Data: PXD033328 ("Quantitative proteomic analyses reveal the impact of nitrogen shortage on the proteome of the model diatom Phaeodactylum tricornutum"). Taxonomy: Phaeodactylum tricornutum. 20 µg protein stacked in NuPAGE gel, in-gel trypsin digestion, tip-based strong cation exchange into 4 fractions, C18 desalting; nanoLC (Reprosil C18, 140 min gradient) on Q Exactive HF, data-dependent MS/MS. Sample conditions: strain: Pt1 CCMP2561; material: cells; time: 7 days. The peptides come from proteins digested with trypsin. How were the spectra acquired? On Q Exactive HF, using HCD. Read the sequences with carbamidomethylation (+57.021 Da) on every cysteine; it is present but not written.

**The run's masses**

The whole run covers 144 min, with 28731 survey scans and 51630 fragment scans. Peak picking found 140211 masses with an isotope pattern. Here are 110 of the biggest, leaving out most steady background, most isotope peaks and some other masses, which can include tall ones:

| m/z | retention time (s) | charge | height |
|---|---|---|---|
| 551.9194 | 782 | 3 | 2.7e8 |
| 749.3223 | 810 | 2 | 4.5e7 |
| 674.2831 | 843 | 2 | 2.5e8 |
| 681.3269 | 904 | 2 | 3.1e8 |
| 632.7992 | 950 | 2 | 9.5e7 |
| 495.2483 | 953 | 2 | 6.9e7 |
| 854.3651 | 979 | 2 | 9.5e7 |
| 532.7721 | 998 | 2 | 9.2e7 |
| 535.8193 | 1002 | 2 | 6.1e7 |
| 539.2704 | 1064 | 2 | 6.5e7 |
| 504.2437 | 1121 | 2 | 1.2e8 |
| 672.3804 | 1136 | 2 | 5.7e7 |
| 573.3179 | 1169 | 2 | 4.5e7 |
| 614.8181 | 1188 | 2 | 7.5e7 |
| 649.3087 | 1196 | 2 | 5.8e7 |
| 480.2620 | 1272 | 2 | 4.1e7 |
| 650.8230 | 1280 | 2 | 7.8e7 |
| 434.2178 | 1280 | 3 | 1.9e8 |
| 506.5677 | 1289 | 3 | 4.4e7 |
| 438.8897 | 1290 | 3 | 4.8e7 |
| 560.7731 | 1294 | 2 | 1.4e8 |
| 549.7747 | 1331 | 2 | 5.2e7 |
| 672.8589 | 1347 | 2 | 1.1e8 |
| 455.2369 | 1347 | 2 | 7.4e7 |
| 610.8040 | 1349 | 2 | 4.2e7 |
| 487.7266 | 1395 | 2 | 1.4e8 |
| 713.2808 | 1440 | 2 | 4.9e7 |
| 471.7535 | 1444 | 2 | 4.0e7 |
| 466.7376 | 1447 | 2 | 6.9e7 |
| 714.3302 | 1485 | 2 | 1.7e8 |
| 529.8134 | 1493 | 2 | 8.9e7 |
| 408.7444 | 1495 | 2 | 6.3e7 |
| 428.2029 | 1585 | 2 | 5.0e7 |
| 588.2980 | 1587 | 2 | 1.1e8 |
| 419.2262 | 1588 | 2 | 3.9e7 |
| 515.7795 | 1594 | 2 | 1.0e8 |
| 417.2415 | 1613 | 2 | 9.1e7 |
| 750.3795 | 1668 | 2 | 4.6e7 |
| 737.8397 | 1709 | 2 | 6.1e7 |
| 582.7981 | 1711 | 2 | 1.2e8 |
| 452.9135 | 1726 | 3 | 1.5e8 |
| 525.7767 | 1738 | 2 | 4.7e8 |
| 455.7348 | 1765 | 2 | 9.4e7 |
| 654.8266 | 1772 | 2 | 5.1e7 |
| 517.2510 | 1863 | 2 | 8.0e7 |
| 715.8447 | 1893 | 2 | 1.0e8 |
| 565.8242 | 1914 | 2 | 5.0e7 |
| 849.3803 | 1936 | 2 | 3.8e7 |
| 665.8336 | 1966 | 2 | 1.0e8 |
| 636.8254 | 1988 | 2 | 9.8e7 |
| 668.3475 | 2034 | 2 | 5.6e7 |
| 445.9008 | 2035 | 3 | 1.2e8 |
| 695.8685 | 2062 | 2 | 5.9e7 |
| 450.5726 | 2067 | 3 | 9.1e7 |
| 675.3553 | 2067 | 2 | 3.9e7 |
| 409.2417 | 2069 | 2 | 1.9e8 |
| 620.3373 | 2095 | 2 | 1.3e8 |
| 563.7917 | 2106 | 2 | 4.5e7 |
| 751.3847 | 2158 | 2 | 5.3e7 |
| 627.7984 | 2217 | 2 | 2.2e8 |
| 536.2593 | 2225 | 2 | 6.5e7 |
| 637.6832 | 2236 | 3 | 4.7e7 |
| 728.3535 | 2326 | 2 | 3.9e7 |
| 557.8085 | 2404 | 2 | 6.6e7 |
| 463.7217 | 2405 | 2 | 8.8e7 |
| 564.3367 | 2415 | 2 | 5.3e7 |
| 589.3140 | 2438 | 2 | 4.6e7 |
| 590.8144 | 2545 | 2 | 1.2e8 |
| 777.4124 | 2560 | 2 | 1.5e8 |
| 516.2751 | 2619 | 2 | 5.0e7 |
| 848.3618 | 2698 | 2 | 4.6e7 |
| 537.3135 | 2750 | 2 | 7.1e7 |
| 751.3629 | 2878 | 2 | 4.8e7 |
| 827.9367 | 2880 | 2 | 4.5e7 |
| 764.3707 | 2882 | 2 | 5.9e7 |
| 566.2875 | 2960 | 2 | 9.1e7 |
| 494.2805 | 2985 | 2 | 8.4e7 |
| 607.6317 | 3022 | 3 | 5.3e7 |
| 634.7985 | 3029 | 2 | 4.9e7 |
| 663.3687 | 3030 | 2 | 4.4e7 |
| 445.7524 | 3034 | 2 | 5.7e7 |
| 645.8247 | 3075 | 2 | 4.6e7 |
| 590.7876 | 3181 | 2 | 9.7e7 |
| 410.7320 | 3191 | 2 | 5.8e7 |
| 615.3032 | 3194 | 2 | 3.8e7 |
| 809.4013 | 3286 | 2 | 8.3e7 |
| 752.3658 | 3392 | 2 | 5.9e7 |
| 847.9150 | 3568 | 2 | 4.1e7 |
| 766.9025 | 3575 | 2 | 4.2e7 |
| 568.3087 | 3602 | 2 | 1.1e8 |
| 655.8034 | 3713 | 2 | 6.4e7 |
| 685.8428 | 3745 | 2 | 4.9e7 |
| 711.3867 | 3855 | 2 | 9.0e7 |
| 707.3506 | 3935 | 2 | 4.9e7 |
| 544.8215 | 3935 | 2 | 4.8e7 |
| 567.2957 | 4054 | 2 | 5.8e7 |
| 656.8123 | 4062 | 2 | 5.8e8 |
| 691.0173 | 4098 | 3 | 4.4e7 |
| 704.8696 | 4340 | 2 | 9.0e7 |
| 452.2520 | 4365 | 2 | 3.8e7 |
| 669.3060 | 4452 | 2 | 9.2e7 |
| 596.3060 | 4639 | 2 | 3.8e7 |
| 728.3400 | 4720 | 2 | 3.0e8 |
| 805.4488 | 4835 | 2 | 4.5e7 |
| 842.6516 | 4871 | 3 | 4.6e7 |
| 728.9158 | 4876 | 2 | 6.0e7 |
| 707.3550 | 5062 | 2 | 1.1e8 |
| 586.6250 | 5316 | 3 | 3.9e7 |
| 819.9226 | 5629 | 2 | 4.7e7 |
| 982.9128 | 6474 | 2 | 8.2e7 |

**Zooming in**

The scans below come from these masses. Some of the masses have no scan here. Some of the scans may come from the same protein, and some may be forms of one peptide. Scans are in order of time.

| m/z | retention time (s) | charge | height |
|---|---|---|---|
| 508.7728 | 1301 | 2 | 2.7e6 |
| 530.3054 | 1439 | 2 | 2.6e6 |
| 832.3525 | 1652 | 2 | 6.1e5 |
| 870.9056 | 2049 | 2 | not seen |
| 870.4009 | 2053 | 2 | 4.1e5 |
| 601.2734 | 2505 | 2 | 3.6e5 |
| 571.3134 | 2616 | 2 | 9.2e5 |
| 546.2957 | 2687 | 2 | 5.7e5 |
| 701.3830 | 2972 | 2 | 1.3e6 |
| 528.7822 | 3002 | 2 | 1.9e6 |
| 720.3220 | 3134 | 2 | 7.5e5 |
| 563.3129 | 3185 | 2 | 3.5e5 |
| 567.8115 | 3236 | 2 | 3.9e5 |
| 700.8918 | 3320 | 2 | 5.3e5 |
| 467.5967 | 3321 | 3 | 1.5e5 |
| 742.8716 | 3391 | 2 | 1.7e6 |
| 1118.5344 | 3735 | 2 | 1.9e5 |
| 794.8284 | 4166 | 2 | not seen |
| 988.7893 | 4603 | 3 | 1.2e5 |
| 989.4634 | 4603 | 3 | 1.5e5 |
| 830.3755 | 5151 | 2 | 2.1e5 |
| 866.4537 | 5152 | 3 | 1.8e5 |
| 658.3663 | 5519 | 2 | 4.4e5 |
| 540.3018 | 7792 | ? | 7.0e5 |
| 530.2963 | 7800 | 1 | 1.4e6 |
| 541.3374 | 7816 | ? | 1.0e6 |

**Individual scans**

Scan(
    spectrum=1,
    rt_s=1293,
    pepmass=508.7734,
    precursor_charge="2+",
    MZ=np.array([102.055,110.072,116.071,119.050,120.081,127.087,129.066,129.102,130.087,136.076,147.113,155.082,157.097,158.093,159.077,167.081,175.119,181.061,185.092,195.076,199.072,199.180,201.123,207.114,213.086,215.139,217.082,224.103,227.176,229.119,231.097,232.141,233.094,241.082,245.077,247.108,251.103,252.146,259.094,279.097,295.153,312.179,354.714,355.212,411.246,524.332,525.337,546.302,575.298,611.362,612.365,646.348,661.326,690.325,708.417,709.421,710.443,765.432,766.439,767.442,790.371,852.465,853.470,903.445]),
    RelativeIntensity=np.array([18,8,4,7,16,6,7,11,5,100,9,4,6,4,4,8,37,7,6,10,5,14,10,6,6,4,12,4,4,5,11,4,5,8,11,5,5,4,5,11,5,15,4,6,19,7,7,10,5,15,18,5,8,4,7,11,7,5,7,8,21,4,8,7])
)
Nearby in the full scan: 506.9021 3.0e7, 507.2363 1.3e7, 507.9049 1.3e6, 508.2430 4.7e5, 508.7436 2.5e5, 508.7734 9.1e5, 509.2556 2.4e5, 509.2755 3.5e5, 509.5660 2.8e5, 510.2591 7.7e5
Interpretation: ILEDNSIGR
Confidence: secure
Peaks accounted for: 175.119 [y1+]; 232.141 [y2+]; 546.302 [y5+]; 661.326 [y6+]; 790.371 [y7+]; 903.445 [y8+]; 227.176 [b2+]; 158.093 [y1-NH3+]; 199.180 [a2+]; 102.055 [imm(E)]

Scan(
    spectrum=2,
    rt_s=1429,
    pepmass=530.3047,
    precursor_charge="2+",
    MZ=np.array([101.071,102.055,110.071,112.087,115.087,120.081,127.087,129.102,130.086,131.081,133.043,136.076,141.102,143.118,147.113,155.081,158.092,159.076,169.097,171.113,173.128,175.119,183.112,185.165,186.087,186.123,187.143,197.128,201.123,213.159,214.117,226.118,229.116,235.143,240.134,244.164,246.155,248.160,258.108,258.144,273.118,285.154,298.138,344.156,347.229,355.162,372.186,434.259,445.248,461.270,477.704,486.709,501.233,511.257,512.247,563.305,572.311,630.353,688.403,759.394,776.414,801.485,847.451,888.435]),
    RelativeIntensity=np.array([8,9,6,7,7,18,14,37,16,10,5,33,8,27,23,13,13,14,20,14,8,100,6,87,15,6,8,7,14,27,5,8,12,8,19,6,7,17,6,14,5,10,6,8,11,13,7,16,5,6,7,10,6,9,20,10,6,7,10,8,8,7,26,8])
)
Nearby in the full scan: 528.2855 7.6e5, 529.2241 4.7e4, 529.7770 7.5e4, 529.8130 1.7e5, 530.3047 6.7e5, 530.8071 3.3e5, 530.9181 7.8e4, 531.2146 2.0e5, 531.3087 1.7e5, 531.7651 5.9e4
Interpretation: IVANVESVTK
Confidence: secure
Peaks accounted for: 147.113 [y1+]; 248.160 [y2+]; 347.229 [y3+]; 434.259 [y4+]; 563.305 [y5+]; 776.414 [y7+]; 847.451 [y8+]; 213.159 [b2+]; 129.102 [y1-H2O+]; 130.086 [y1-NH3+]; 759.394 [y7-NH3+]; 185.165 [a2+]; 285.154 [internal VAN]; 102.055 [imm(E)]

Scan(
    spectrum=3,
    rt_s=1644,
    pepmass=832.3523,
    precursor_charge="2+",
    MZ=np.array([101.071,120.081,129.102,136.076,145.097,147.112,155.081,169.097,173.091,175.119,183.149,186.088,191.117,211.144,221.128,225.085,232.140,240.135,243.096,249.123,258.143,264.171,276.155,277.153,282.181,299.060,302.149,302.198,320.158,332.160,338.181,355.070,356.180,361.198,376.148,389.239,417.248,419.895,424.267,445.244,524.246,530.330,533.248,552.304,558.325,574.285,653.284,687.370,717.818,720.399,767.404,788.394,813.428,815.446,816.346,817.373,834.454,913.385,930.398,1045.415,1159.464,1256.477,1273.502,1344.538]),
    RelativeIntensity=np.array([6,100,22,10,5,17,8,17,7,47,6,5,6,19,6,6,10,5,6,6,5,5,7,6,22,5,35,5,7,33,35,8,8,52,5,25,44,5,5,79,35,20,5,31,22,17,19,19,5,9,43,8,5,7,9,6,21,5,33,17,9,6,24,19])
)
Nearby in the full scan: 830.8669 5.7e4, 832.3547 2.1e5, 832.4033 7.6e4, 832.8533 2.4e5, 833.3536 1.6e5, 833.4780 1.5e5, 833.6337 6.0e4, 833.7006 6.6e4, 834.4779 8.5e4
Interpretation: ATFANNDNYEGEYR
Confidence: secure
Peaks accounted for: 175.119 [y1+]; 338.181 [y2+]; 524.246 [y4+]; 653.284 [y5+]; 816.346 [y6+]; 930.398 [y7+]; 1045.415 [y8+]; 1159.464 [y9+]; 1273.502 [y10+]; 1344.538 [y11+]; 173.091 [b2+]; 320.158 [b3+]; 1256.477 [y10-NH3+]; 155.081 [b2-H2O+]; 302.149 [b3-H2O+]; 145.097 [a2+]; 120.081 [imm(F)]; 136.076 [imm(Y)]

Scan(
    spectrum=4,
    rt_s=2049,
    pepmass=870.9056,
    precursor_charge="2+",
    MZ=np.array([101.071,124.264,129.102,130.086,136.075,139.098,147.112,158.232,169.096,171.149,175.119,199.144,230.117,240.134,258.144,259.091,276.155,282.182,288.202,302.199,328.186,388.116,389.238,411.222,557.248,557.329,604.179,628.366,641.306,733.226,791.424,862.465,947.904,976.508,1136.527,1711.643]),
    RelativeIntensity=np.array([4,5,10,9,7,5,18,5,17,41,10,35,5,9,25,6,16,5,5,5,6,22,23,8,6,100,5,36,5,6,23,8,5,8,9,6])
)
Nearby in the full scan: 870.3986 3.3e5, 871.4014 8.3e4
Interpretation: VVEEM[+15.9949]CNAYAPALEK isolated at M+1
Confidence: secure
Peaks accounted for: 147.112 [y1+]; 276.155 [y2+]; 389.238 [y3+]; 557.329 [y5+]; 628.366 [y6+]; 791.424 [y7+]; 862.465 [y8+]; 976.508 [y9+]; 199.144 [b2+]; 328.186 [b3+]; 129.102 [y1-H2O+]; 130.086 [y1-NH3+]; 258.144 [y2-H2O+]; 171.149 [a2+]; 169.096 [internal AP]; 240.134 [internal APA]; 259.091 [internal EE]; 282.182 [internal PAL]; 411.222 [internal PALE]; 136.075 [imm(Y)]

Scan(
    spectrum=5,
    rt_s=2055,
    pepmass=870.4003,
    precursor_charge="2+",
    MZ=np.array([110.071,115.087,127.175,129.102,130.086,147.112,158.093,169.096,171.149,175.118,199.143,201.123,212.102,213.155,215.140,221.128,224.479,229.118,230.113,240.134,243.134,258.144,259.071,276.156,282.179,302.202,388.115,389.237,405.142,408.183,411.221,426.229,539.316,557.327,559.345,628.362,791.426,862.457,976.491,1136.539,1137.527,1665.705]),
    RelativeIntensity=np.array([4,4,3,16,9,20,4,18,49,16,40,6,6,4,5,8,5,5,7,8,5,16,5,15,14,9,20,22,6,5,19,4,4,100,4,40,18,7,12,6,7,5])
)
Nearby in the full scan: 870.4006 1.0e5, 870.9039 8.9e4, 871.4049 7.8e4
Interpretation: VVEEM[+15.9949]CNAYAPALEK
Confidence: secure
Peaks accounted for: 147.112 [y1+]; 276.156 [y2+]; 389.237 [y3+]; 557.327 [y5+]; 628.362 [y6+]; 791.426 [y7+]; 862.457 [y8+]; 976.491 [y9+]; 1136.539 [y10+]; 199.143 [b2+]; 129.102 [y1-H2O+]; 130.086 [y1-NH3+]; 258.144 [y2-H2O+]; 539.316 [y5-H2O+]; 171.149 [a2+]; 169.096 [internal AP]; 201.123 [internal VE-CO]; 215.140 [internal LE-CO]; 229.118 [internal VE]; 240.134 [internal APA]; 243.134 [internal LE]; 282.179 [internal PAL]; 411.221 [internal PALE]

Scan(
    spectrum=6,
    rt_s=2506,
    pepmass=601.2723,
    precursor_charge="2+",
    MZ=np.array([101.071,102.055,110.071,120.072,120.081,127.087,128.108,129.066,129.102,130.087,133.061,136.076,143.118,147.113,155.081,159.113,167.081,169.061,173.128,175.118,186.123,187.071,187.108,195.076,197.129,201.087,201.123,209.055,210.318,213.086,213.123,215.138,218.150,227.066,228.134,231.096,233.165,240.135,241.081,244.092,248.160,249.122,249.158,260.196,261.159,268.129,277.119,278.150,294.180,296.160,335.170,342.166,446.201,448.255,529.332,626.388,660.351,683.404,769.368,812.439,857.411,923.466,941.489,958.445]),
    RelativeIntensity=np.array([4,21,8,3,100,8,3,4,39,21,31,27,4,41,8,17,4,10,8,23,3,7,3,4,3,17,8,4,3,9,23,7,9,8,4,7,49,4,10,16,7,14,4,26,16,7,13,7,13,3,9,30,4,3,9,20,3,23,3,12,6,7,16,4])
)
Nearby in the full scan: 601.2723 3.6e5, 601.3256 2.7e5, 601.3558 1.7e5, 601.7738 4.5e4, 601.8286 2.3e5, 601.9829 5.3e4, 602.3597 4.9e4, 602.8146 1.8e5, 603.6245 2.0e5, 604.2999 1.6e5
Interpretation: DQTGEETFFK
Confidence: probable
Peaks accounted for: 147.113 [y1+]; 294.180 [y2+]; 857.411 [y7+]; 958.445 [y8+]; 244.092 [b2+]; 129.102 [y1-H2O+]; 130.087 [y1-NH3+]; 227.066 [b2-NH3+]; 101.071 [imm(Q)]; 102.055 [imm(E)]; 120.081 [imm(F)]
Further peaks fit a co-eluting peptide: IFEEGPPTIAK [z=2] - 218.150 [y2+]; 261.159 [b2+]; 529.332 [y5+]; 626.388 [y6+]; 683.404 [y7+]; 941.489 [y9+]

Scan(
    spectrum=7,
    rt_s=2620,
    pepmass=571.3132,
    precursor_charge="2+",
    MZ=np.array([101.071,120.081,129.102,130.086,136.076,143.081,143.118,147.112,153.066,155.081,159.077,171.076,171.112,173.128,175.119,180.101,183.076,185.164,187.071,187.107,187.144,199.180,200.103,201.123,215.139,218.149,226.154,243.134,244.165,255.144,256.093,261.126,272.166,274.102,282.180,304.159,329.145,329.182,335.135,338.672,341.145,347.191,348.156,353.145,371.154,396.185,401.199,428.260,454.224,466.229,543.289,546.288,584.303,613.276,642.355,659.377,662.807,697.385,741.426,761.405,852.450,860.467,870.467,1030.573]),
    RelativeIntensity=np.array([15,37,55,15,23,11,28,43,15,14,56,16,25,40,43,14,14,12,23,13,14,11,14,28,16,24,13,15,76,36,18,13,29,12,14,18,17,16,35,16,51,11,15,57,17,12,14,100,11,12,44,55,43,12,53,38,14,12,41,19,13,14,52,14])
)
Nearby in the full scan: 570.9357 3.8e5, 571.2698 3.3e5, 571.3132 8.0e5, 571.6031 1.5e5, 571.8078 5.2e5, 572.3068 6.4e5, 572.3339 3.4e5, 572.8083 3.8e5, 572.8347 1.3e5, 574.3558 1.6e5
Interpretation: TGIEVVDGVPR
Confidence: secure
Peaks accounted for: 175.119 [y1+]; 428.260 [y4+]; 543.289 [y5+]; 642.355 [y6+]; 741.426 [y7+]; 159.077 [b2+]; 272.166 [b3+]; 401.199 [b4+]; 870.467 [b9+]; 255.144 [y2-NH3+]; 852.450 [b9-H2O+]; 244.165 [a3+]

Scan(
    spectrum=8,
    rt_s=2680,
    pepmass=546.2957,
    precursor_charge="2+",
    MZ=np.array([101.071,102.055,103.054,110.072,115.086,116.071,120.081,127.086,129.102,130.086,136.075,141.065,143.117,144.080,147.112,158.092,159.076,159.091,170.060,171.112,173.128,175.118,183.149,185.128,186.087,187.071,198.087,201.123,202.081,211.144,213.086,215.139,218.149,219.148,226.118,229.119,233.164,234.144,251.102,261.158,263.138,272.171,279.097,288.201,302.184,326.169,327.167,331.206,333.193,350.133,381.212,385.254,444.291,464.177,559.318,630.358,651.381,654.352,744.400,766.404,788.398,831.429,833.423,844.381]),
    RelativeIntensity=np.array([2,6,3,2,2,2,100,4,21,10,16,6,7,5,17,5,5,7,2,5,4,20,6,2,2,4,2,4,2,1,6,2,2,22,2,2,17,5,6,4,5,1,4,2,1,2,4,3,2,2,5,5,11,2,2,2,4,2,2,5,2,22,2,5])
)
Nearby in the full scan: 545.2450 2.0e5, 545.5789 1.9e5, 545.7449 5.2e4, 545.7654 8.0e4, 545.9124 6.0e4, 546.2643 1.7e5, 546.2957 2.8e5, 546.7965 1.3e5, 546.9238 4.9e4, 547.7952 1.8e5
Interpretation: FLSNADLGVR
Confidence: secure
Peaks accounted for: 175.118 [y1+]; 331.206 [y3+]; 444.291 [y4+]; 559.318 [y5+]; 630.358 [y6+]; 744.400 [y7+]; 831.429 [y8+]; 261.158 [b2+]; 158.092 [y1-NH3+]; 233.164 [a2+]; 143.117 [internal LG-CO]; 159.076 [internal AD-CO]; 171.112 [internal LG]; 173.128 [internal LS-CO]; 186.087 [internal NA]; 187.071 [internal AD]; 201.123 [internal LS]; 202.081 [internal SN]; 229.119 [internal DL]; 120.081 [imm(F)]

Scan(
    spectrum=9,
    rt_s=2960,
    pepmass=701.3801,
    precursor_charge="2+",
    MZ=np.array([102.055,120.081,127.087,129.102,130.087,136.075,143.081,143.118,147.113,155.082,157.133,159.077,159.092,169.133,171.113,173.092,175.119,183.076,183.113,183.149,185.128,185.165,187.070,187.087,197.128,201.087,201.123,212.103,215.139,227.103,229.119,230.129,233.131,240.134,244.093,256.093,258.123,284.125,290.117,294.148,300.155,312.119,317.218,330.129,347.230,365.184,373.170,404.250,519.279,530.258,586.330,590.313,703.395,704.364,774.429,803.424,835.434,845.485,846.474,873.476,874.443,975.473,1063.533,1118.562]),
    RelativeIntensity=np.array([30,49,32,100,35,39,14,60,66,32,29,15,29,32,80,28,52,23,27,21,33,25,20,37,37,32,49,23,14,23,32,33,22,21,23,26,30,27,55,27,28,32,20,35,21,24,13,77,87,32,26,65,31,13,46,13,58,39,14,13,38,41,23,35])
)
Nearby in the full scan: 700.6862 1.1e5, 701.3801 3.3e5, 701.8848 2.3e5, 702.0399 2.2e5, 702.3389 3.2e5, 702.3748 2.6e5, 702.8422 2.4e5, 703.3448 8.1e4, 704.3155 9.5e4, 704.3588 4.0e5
Interpretation: VAIDSAAALAN[+0.9840]GSLK
Confidence: secure
Peaks accounted for: 147.113 [y1+]; 347.230 [y3+]; 404.250 [y4+]; 519.279 [y5+]; 590.313 [y6+]; 703.395 [y7+]; 774.429 [y8+]; 845.485 [y9+]; 1118.562 [y12+]; 171.113 [b2+]; 129.102 [y1-H2O+]; 130.087 [y1-NH3+]; 143.118 [a2+]; 244.093 [internal AN[+0.9840]G]; 300.155 [internal AID]; 373.170 [internal N[+0.9840]GSL]

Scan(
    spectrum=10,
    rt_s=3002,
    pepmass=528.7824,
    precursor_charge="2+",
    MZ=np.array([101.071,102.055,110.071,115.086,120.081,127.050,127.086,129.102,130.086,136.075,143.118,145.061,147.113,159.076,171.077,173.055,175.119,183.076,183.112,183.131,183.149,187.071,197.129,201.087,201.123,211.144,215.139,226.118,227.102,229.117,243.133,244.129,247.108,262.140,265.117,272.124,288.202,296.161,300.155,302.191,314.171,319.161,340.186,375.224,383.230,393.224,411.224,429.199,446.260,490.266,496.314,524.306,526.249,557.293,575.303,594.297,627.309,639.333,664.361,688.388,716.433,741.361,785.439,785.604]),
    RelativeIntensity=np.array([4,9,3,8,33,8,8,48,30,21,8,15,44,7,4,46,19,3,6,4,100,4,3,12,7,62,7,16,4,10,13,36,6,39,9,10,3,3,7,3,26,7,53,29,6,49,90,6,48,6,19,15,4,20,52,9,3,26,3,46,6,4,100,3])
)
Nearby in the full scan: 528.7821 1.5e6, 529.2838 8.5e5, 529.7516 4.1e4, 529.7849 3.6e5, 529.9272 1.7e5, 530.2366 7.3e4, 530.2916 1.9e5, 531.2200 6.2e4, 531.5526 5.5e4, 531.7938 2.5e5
Interpretation: DGVPLEALDK
Confidence: secure
Peaks accounted for: 147.113 [y1+]; 262.140 [y2+]; 375.224 [y3+]; 446.260 [y4+]; 575.303 [y5+]; 688.388 [y6+]; 785.439 [y7+]; 393.224 [y7++]; 173.055 [b2+]; 272.124 [b3+]; 129.102 [y1-H2O+]; 130.086 [y1-NH3+]; 557.293 [y5-H2O+]; 145.061 [a2+]; 244.129 [a3+]; 183.076 [internal EA-H2O]; 183.149 [internal PL-CO]; 197.129 [internal VP]; 201.087 [internal EA]; 201.123 [internal LD-CO]; 211.144 [internal PL]; 215.139 [internal LE-CO]; 229.117 [internal LD]; 243.133 [internal LE]; 296.161 [internal LEA-H2O]; 300.155 [internal ALD]; 314.171 [internal LEA]; 340.186 [internal PLE]; 411.224 [internal PLEA]; 429.199 [internal EALD]; 524.306 [internal PLEAL]; 639.333 [internal PLEALD]; 102.055 [imm(E)]

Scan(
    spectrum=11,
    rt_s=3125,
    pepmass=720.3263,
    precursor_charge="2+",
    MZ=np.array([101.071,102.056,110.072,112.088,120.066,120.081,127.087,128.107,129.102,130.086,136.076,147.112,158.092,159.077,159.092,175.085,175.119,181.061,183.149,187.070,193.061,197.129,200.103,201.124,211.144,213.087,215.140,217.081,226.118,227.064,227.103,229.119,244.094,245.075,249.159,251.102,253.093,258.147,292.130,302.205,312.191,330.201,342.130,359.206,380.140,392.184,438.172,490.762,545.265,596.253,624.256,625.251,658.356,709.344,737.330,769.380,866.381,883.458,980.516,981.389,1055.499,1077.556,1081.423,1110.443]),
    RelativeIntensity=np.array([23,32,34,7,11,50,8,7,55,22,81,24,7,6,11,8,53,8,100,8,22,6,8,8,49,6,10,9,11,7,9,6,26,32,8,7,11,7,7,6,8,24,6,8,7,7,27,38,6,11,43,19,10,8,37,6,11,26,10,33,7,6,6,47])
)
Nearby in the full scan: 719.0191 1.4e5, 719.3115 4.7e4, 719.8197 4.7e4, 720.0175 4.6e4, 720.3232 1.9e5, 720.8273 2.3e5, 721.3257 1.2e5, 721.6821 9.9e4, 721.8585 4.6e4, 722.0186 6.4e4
Interpretation: HDGQWIEDEPIT
Confidence: secure
Peaks accounted for: 120.066 [y1+]; 330.201 [y3+]; 253.093 [b2+]; 438.172 [b4+]; 624.256 [b5+]; 737.330 [b6+]; 866.381 [b7+]; 981.389 [b8+]; 1110.443 [b9+]; 102.056 [y1-H2O+]; 215.140 [y2-H2O+]; 312.191 [y3-H2O+]; 596.253 [a5+]; 709.344 [a6+]; 342.130 [internal DEP]; 101.071 [imm(Q)]; 110.072 [imm(H)]; 159.092 [imm(W)]

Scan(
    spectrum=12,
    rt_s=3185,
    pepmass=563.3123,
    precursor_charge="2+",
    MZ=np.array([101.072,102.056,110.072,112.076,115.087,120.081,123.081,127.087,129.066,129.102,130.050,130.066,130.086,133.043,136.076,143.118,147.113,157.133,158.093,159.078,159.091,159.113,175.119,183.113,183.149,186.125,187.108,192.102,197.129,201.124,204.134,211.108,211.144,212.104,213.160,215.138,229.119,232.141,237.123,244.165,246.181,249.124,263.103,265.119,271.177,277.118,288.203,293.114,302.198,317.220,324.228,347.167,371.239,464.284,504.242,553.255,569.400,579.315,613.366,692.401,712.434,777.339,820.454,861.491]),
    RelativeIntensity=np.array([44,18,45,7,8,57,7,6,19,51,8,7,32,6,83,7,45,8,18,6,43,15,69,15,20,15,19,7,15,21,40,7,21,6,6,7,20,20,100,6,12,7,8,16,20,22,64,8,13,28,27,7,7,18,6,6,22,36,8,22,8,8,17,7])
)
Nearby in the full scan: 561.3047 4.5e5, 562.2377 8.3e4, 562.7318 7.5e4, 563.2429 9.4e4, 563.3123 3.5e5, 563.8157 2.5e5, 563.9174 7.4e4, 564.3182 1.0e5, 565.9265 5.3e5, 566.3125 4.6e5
Interpretation: TYYEPILVK
Confidence: uncertain
Peaks accounted for: 147.113 [y1+]; 246.181 [y2+]; 569.400 [y5+]; 861.491 [y7+]; 265.119 [b2+]; 129.102 [y1-H2O+]; 130.086 [y1-NH3+]; 237.123 [a2+]; 324.228 [internal PIL]; 102.056 [imm(E)]; 136.076 [imm(Y)]

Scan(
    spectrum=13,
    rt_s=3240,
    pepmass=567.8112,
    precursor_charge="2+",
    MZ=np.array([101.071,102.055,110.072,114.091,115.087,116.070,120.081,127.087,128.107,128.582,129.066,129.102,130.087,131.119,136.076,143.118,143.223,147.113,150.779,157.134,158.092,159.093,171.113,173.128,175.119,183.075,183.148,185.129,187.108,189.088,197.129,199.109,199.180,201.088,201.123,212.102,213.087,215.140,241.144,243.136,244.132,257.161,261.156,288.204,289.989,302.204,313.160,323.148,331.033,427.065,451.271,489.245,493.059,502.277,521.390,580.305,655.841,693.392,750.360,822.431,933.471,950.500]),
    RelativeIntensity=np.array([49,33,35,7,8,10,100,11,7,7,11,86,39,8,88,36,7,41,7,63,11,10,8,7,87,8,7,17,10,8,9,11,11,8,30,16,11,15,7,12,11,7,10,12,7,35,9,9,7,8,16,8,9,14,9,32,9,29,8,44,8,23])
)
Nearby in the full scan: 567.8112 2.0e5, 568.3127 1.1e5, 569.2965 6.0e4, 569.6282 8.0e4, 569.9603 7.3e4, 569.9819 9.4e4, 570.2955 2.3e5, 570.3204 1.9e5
Interpretation: ALQEIEYLR
Confidence: secure
Peaks accounted for: 175.119 [y1+]; 288.204 [y2+]; 451.271 [y3+]; 580.305 [y4+]; 693.392 [y5+]; 822.431 [y6+]; 950.500 [y7+]; 185.129 [b2+]; 158.092 [y1-NH3+]; 933.471 [y7-NH3+]; 157.134 [a2+]; 101.071 [imm(Q)]; 102.055 [imm(E)]; 136.076 [imm(Y)]

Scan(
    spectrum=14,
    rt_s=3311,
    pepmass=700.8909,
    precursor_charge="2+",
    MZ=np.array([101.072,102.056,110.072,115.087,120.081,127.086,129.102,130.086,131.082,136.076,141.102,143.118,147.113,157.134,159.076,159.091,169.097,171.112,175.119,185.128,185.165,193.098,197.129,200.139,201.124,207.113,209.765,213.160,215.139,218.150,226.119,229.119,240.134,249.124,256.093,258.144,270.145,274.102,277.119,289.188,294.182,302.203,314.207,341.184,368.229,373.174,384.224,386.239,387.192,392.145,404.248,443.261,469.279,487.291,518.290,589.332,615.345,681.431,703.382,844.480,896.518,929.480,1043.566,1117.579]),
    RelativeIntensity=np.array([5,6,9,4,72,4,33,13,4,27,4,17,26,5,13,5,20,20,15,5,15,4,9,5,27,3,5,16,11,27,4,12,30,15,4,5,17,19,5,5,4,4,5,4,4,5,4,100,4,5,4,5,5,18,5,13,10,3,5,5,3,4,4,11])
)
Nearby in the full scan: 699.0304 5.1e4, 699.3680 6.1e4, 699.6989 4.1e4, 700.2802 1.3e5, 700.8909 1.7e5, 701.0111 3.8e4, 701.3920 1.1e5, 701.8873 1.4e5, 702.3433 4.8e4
Compared with scan 9, this peptide measures about 0.98 Da lighter. The peaks in common include scan 9's b2+, y1+ and y4+. Moved by the same mass: scan 9's y5+ to 518.290, y6+ to 589.332, y12+ to 1117.579.
Interpretation: VAIDSAAALANGSLK
Confidence: secure
Peaks accounted for: 147.113 [y1+]; 404.248 [y4+]; 518.290 [y5+]; 589.332 [y6+]; 844.480 [y9+]; 1117.579 [y12+]; 171.112 [b2+]; 129.102 [y1-H2O+]; 130.086 [y1-NH3+]; 386.239 [y4-H2O+]; 143.118 [a2+]; 240.134 [internal GSL-H2O]; 256.093 [internal DSA-H2O]; 258.144 [internal GSL]; 274.102 [internal DSA]

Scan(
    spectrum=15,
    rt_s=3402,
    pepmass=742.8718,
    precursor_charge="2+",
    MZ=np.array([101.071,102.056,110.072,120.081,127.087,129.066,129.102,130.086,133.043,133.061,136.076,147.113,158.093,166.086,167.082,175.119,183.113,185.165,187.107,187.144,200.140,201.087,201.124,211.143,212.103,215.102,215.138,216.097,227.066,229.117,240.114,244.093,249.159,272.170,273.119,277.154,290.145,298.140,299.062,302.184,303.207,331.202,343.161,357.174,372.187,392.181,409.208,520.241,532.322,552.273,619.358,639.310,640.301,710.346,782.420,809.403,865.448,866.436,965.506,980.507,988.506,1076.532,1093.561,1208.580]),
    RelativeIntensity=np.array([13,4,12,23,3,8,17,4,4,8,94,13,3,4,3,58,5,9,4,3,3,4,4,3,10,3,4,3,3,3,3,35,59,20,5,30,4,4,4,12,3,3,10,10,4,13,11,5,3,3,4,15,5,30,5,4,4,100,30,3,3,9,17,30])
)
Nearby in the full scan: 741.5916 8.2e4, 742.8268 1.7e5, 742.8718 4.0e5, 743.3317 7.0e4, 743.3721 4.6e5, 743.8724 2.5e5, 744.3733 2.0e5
Interpretation: YLDQVGVASYVDR
Confidence: secure
Peaks accounted for: 175.119 [y1+]; 290.145 [y2+]; 552.273 [y4+]; 639.310 [y5+]; 710.346 [y6+]; 866.436 [y8+]; 965.506 [y9+]; 1093.561 [y10+]; 1208.580 [y11+]; 277.154 [b2+]; 392.181 [b3+]; 520.241 [b4+]; 158.093 [y1-NH3+]; 273.119 [y2-NH3+]; 372.187 [y3-NH3+]; 1076.532 [y10-NH3+]; 249.159 [a2+]; 187.107 [internal VD-CO]; 201.124 [internal LD-CO]; 215.102 [internal VD]; 216.097 [internal DQ-CO]; 229.117 [internal LD]; 244.093 [internal DQ]; 343.161 [internal DQV]; 357.174 [internal LDQ]; 101.071 [imm(Q)]; 136.076 [imm(Y)]

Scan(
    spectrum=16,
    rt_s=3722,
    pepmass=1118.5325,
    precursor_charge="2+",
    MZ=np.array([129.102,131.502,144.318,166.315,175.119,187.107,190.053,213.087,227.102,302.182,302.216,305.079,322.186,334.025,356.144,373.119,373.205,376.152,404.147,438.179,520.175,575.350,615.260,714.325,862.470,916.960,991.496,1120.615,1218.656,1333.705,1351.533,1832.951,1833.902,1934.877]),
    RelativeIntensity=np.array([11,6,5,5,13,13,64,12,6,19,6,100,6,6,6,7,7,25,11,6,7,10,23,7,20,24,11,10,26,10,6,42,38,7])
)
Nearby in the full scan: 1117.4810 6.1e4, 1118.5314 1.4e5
Interpretation: [+42.0106]-M[+15.9949]DVPATTEDVKESAESITVR
Confidence: probable
Peaks accounted for: 175.119 [y1+]; 575.350 [y5+]; 862.470 [y8+]; 991.496 [y9+]; 1218.656 [y11+]; 1333.705 [y12+]; 1832.951 [y17+]; 916.960 [y17++]; 190.053 [b1+]; 305.079 [b2+]; 404.147 [b3+]; 376.152 [a3+]; 615.260 [internal PATTED]

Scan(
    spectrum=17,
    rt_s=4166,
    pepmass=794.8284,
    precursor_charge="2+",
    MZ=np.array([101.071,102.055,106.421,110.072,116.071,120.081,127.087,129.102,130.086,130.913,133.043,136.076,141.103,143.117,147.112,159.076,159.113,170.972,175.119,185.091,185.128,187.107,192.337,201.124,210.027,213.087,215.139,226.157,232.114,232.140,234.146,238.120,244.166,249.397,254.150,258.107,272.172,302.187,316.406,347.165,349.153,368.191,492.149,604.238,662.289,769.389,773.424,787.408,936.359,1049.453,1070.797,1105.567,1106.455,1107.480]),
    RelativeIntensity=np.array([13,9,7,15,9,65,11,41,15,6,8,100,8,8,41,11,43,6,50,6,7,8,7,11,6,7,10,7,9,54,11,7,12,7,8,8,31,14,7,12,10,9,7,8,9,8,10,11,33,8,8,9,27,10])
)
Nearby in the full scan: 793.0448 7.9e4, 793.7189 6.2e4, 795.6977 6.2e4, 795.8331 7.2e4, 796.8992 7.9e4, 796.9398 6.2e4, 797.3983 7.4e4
Interpretation: YN[+0.9840]GFGICNWEDGR
Confidence: probable
Peaks accounted for: 175.119 [y1+]; 232.140 [y2+]; 347.165 [y3+]; 662.289 [y5+]; 936.359 [y7+]; 1049.453 [y8+]; 1106.455 [y9+]; 102.055 [imm(E)]; 120.081 [imm(F)]; 133.043 [imm(C(cam))]; 136.076 [imm(Y)]

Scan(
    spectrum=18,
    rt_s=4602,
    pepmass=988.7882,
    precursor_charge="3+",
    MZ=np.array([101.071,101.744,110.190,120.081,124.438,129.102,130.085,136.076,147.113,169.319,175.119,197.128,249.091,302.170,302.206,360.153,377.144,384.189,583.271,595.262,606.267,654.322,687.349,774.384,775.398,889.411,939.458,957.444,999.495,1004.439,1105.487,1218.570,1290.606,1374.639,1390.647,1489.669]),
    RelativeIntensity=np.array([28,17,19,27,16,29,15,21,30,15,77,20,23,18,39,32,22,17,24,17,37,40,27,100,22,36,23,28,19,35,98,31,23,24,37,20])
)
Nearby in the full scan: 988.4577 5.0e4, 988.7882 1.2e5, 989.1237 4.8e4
Interpretation: M[+15.9949]TQYQYNLNTSNVTALTDDSPTWQR isolated at M+1
Confidence: favoured
Peaks accounted for: 175.119 [y1+]; 687.349 [y5+]; 774.384 [y6+]; 889.411 [y7+]; 1004.439 [y8+]; 1105.487 [y9+]; 1218.570 [y10+]; 1390.647 [y12+]; 249.091 [b2+]; 377.144 [b3+]; 101.071 [imm(Q)]; 136.076 [imm(Y)]

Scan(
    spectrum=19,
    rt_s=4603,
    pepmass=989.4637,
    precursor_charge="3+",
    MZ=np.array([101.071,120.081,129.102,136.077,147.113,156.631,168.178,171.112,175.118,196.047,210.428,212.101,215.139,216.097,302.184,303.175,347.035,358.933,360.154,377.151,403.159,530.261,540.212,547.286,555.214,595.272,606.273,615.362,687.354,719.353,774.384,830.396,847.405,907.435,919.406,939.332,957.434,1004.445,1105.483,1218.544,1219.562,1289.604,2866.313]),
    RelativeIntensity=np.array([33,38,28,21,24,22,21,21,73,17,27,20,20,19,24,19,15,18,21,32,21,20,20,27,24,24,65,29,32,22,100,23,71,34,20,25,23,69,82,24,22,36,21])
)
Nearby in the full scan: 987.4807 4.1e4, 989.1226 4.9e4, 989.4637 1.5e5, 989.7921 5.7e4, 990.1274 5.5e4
Interpretation: M[+15.9949]TQYQYNLNTSNVTALTDDSPTWQR isolated at M+3
Confidence: favoured
Other contenders: M[+15.9949]TQYQYNLNTSN[+0.9840]VTALTDDSPTWQR isolated at M+2 (outside chance)
Either deamidation, or the instrument picked a heavier isotope.
Peaks accounted for, taking the likeliest candidate: 175.118 [y1+]; 303.175 [y2+]; 687.354 [y5+]; 774.384 [y6+]; 1004.445 [y8+]; 1105.483 [y9+]; 1289.604 [y11+]; 377.151 [b3+]; 540.212 [b4+]; 101.071 [imm(Q)]; 136.077 [imm(Y)]

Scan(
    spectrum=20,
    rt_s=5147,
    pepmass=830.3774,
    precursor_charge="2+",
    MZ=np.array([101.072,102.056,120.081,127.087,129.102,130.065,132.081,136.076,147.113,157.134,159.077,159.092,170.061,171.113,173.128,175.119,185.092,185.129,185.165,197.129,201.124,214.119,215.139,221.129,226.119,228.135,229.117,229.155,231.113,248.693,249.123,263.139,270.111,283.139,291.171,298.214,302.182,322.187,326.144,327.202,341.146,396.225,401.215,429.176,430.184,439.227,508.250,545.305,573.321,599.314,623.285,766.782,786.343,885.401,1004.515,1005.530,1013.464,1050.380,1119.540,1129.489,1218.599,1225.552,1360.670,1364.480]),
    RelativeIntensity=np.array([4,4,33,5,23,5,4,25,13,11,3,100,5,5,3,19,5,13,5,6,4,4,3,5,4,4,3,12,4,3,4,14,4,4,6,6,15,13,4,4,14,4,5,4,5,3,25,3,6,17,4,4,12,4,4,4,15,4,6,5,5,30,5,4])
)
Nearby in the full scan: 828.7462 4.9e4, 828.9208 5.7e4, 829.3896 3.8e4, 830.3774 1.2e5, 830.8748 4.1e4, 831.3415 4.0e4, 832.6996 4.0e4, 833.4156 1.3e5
Interpretation: FTWPDGAVYDGEFR
Confidence: secure
Peaks accounted for: 175.119 [y1+]; 322.187 [y2+]; 508.250 [y4+]; 623.285 [y5+]; 786.343 [y6+]; 885.401 [y7+]; 1013.464 [y9+]; 1225.552 [y11+]; 249.123 [b2+]; 231.113 [b2-H2O+]; 221.129 [a2+]; 171.113 [internal AV]; 228.135 [internal GAV]; 263.139 [internal VY]; 341.146 [internal PDGA]; 102.056 [imm(E)]; 120.081 [imm(F)]; 136.076 [imm(Y)]; 159.092 [imm(W)]

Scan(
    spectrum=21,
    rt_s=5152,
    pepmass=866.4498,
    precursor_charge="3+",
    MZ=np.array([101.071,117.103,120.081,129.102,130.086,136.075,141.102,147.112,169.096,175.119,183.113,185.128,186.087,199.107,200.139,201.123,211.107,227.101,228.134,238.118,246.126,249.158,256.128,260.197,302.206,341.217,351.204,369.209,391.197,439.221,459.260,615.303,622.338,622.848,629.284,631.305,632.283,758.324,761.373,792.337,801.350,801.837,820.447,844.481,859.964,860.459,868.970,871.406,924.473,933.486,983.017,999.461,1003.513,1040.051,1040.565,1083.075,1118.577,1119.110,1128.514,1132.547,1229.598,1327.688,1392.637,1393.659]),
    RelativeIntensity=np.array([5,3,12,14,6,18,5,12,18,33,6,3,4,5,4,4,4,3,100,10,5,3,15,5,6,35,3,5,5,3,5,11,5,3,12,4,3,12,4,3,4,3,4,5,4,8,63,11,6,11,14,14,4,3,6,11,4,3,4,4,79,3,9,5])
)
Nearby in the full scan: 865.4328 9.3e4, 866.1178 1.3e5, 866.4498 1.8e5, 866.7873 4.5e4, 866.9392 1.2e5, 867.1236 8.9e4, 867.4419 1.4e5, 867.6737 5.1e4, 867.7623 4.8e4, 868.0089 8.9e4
Interpretation: no peptide assigned

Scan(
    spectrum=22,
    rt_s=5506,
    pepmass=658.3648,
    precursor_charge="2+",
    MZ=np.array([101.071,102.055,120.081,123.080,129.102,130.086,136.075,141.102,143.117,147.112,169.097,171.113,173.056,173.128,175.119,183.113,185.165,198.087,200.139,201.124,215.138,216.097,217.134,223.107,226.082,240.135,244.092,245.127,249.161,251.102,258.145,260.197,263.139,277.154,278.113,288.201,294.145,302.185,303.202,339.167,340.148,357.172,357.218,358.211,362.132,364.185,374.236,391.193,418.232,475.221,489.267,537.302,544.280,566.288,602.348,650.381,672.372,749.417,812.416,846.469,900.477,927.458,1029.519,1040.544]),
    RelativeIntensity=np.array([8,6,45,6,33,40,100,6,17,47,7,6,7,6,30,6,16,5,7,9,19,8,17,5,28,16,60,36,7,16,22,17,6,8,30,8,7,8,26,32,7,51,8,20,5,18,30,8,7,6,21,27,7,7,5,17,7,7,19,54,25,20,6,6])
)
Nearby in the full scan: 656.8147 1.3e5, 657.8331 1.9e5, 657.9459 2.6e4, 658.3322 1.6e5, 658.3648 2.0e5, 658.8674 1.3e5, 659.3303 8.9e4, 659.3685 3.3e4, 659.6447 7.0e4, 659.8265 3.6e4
Interpretation: QDLIPFIADGVK
Confidence: secure
Peaks accounted for: 147.112 [y1+]; 303.202 [y3+]; 418.232 [y4+]; 489.267 [y5+]; 602.348 [y6+]; 749.417 [y7+]; 846.469 [y8+]; 244.092 [b2+]; 357.172 [b3+]; 129.102 [y1-H2O+]; 130.086 [y1-NH3+]; 226.082 [b2-H2O+]; 339.167 [b3-H2O+]; 340.148 [b3-NH3+]; 101.071 [a1+]; 216.097 [a2+]; 358.211 [internal IPF]; 120.081 [imm(F)]

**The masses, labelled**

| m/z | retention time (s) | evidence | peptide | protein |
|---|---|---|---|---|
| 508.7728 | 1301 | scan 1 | ILEDNSIGR | enoyl-CoA hydratase (B7FXY5) |
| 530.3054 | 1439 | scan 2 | IVANVESVTK | enoyl-CoA hydratase (B7FXY5) |
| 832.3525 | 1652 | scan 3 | ATFANNDNYEGEYR | Uncharacterized protein (B7FU67) |
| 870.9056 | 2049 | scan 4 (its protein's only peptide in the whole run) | VVEEM[+15.9949]CNAYAPALEK isolated at M+1 | Uncharacterized protein (B5Y4C7) (rests on one peptide) |
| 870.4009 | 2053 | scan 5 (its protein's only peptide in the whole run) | VVEEM[+15.9949]CNAYAPALEK | Uncharacterized protein (B5Y4C7) (rests on one peptide) |
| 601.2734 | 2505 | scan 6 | DQTGEETFFK | SUMO |
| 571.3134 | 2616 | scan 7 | TGIEVVDGVPR | Uncharacterized protein (A0A8J9T693) |
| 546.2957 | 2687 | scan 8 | FLSNADLGVR | enoyl-CoA hydratase (B7FXY5) |
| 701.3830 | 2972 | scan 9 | VAIDSAAALAN[+0.9840]GSLK | enoyl-CoA hydratase (B7FXY5) |
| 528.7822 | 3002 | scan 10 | DGVPLEALDK | enoyl-CoA hydratase (B7FXY5) |
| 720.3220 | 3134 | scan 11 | HDGQWIEDEPIT | Uncharacterized protein (B7FU67) |
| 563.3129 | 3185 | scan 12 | TYYEPILVK (uncertain) | Uncharacterized protein (A0A8J9T693), if the peptide is right |
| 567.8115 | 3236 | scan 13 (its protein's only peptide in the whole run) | ALQEIEYLR | Uncharacterized protein (A0A8J9TBL9) (rests on one peptide) |
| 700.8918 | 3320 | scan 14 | VAIDSAAALANGSLK | enoyl-CoA hydratase (B7FXY5) |
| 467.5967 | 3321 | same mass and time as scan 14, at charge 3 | VAIDSAAALANGSLK | enoyl-CoA hydratase (B7FXY5) |
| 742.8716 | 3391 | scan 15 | YLDQVGVASYVDR | enoyl-CoA hydratase (B7FXY5) |
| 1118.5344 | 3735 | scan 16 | [+42.0106]-M[+15.9949]DVPATTEDVKESAESITVR | SUMO |
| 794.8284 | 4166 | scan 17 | YN[+0.9840]GFGICNWEDGR | Uncharacterized protein (B7FU67) |
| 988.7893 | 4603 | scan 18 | M[+15.9949]TQYQYNLNTSNVTALTDDSPTWQR isolated at M+1 (uncertain) | enoyl-CoA hydratase (B7FXY5), if the peptide is right |
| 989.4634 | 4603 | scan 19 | M[+15.9949]TQYQYNLNTSNVTALTDDSPTWQR isolated at M+3 (uncertain) | enoyl-CoA hydratase (B7FXY5), if the peptide is right |
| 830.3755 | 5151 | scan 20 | FTWPDGAVYDGEFR | Uncharacterized protein (B7FU67) |
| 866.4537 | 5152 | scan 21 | unassigned | - |
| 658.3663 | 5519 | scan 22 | QDLIPFIADGVK | enoyl-CoA hydratase (B7FXY5) |
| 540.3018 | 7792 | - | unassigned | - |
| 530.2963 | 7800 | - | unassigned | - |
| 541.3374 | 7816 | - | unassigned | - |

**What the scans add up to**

- Scans 1, 2, 8, 9, 10, 14, 15 and 22: 7 peptides of enoyl-CoA hydratase (PHATRDRAFT_35240, B7FXY5). These scans cover residues 48-59, 164-178, 190-198, 382-391, 488-497, 526-535 and 641-653 of its 684 residues. Scans 18 and 19 may belong here too.
- Scans 3, 11, 17 and 20: 4 peptides of Uncharacterized protein (PHATRDRAFT_10781, B7FU67). These scans cover residues 25-38, 71-84, 111-123 and 149-160 of its 160 residues.
- Scans 6 and 16: 2 peptides of Small ubiquitin-like modifier (SUMO, B7G0R2). These scans cover residues 1-20 and 23-32 of its 103 residues.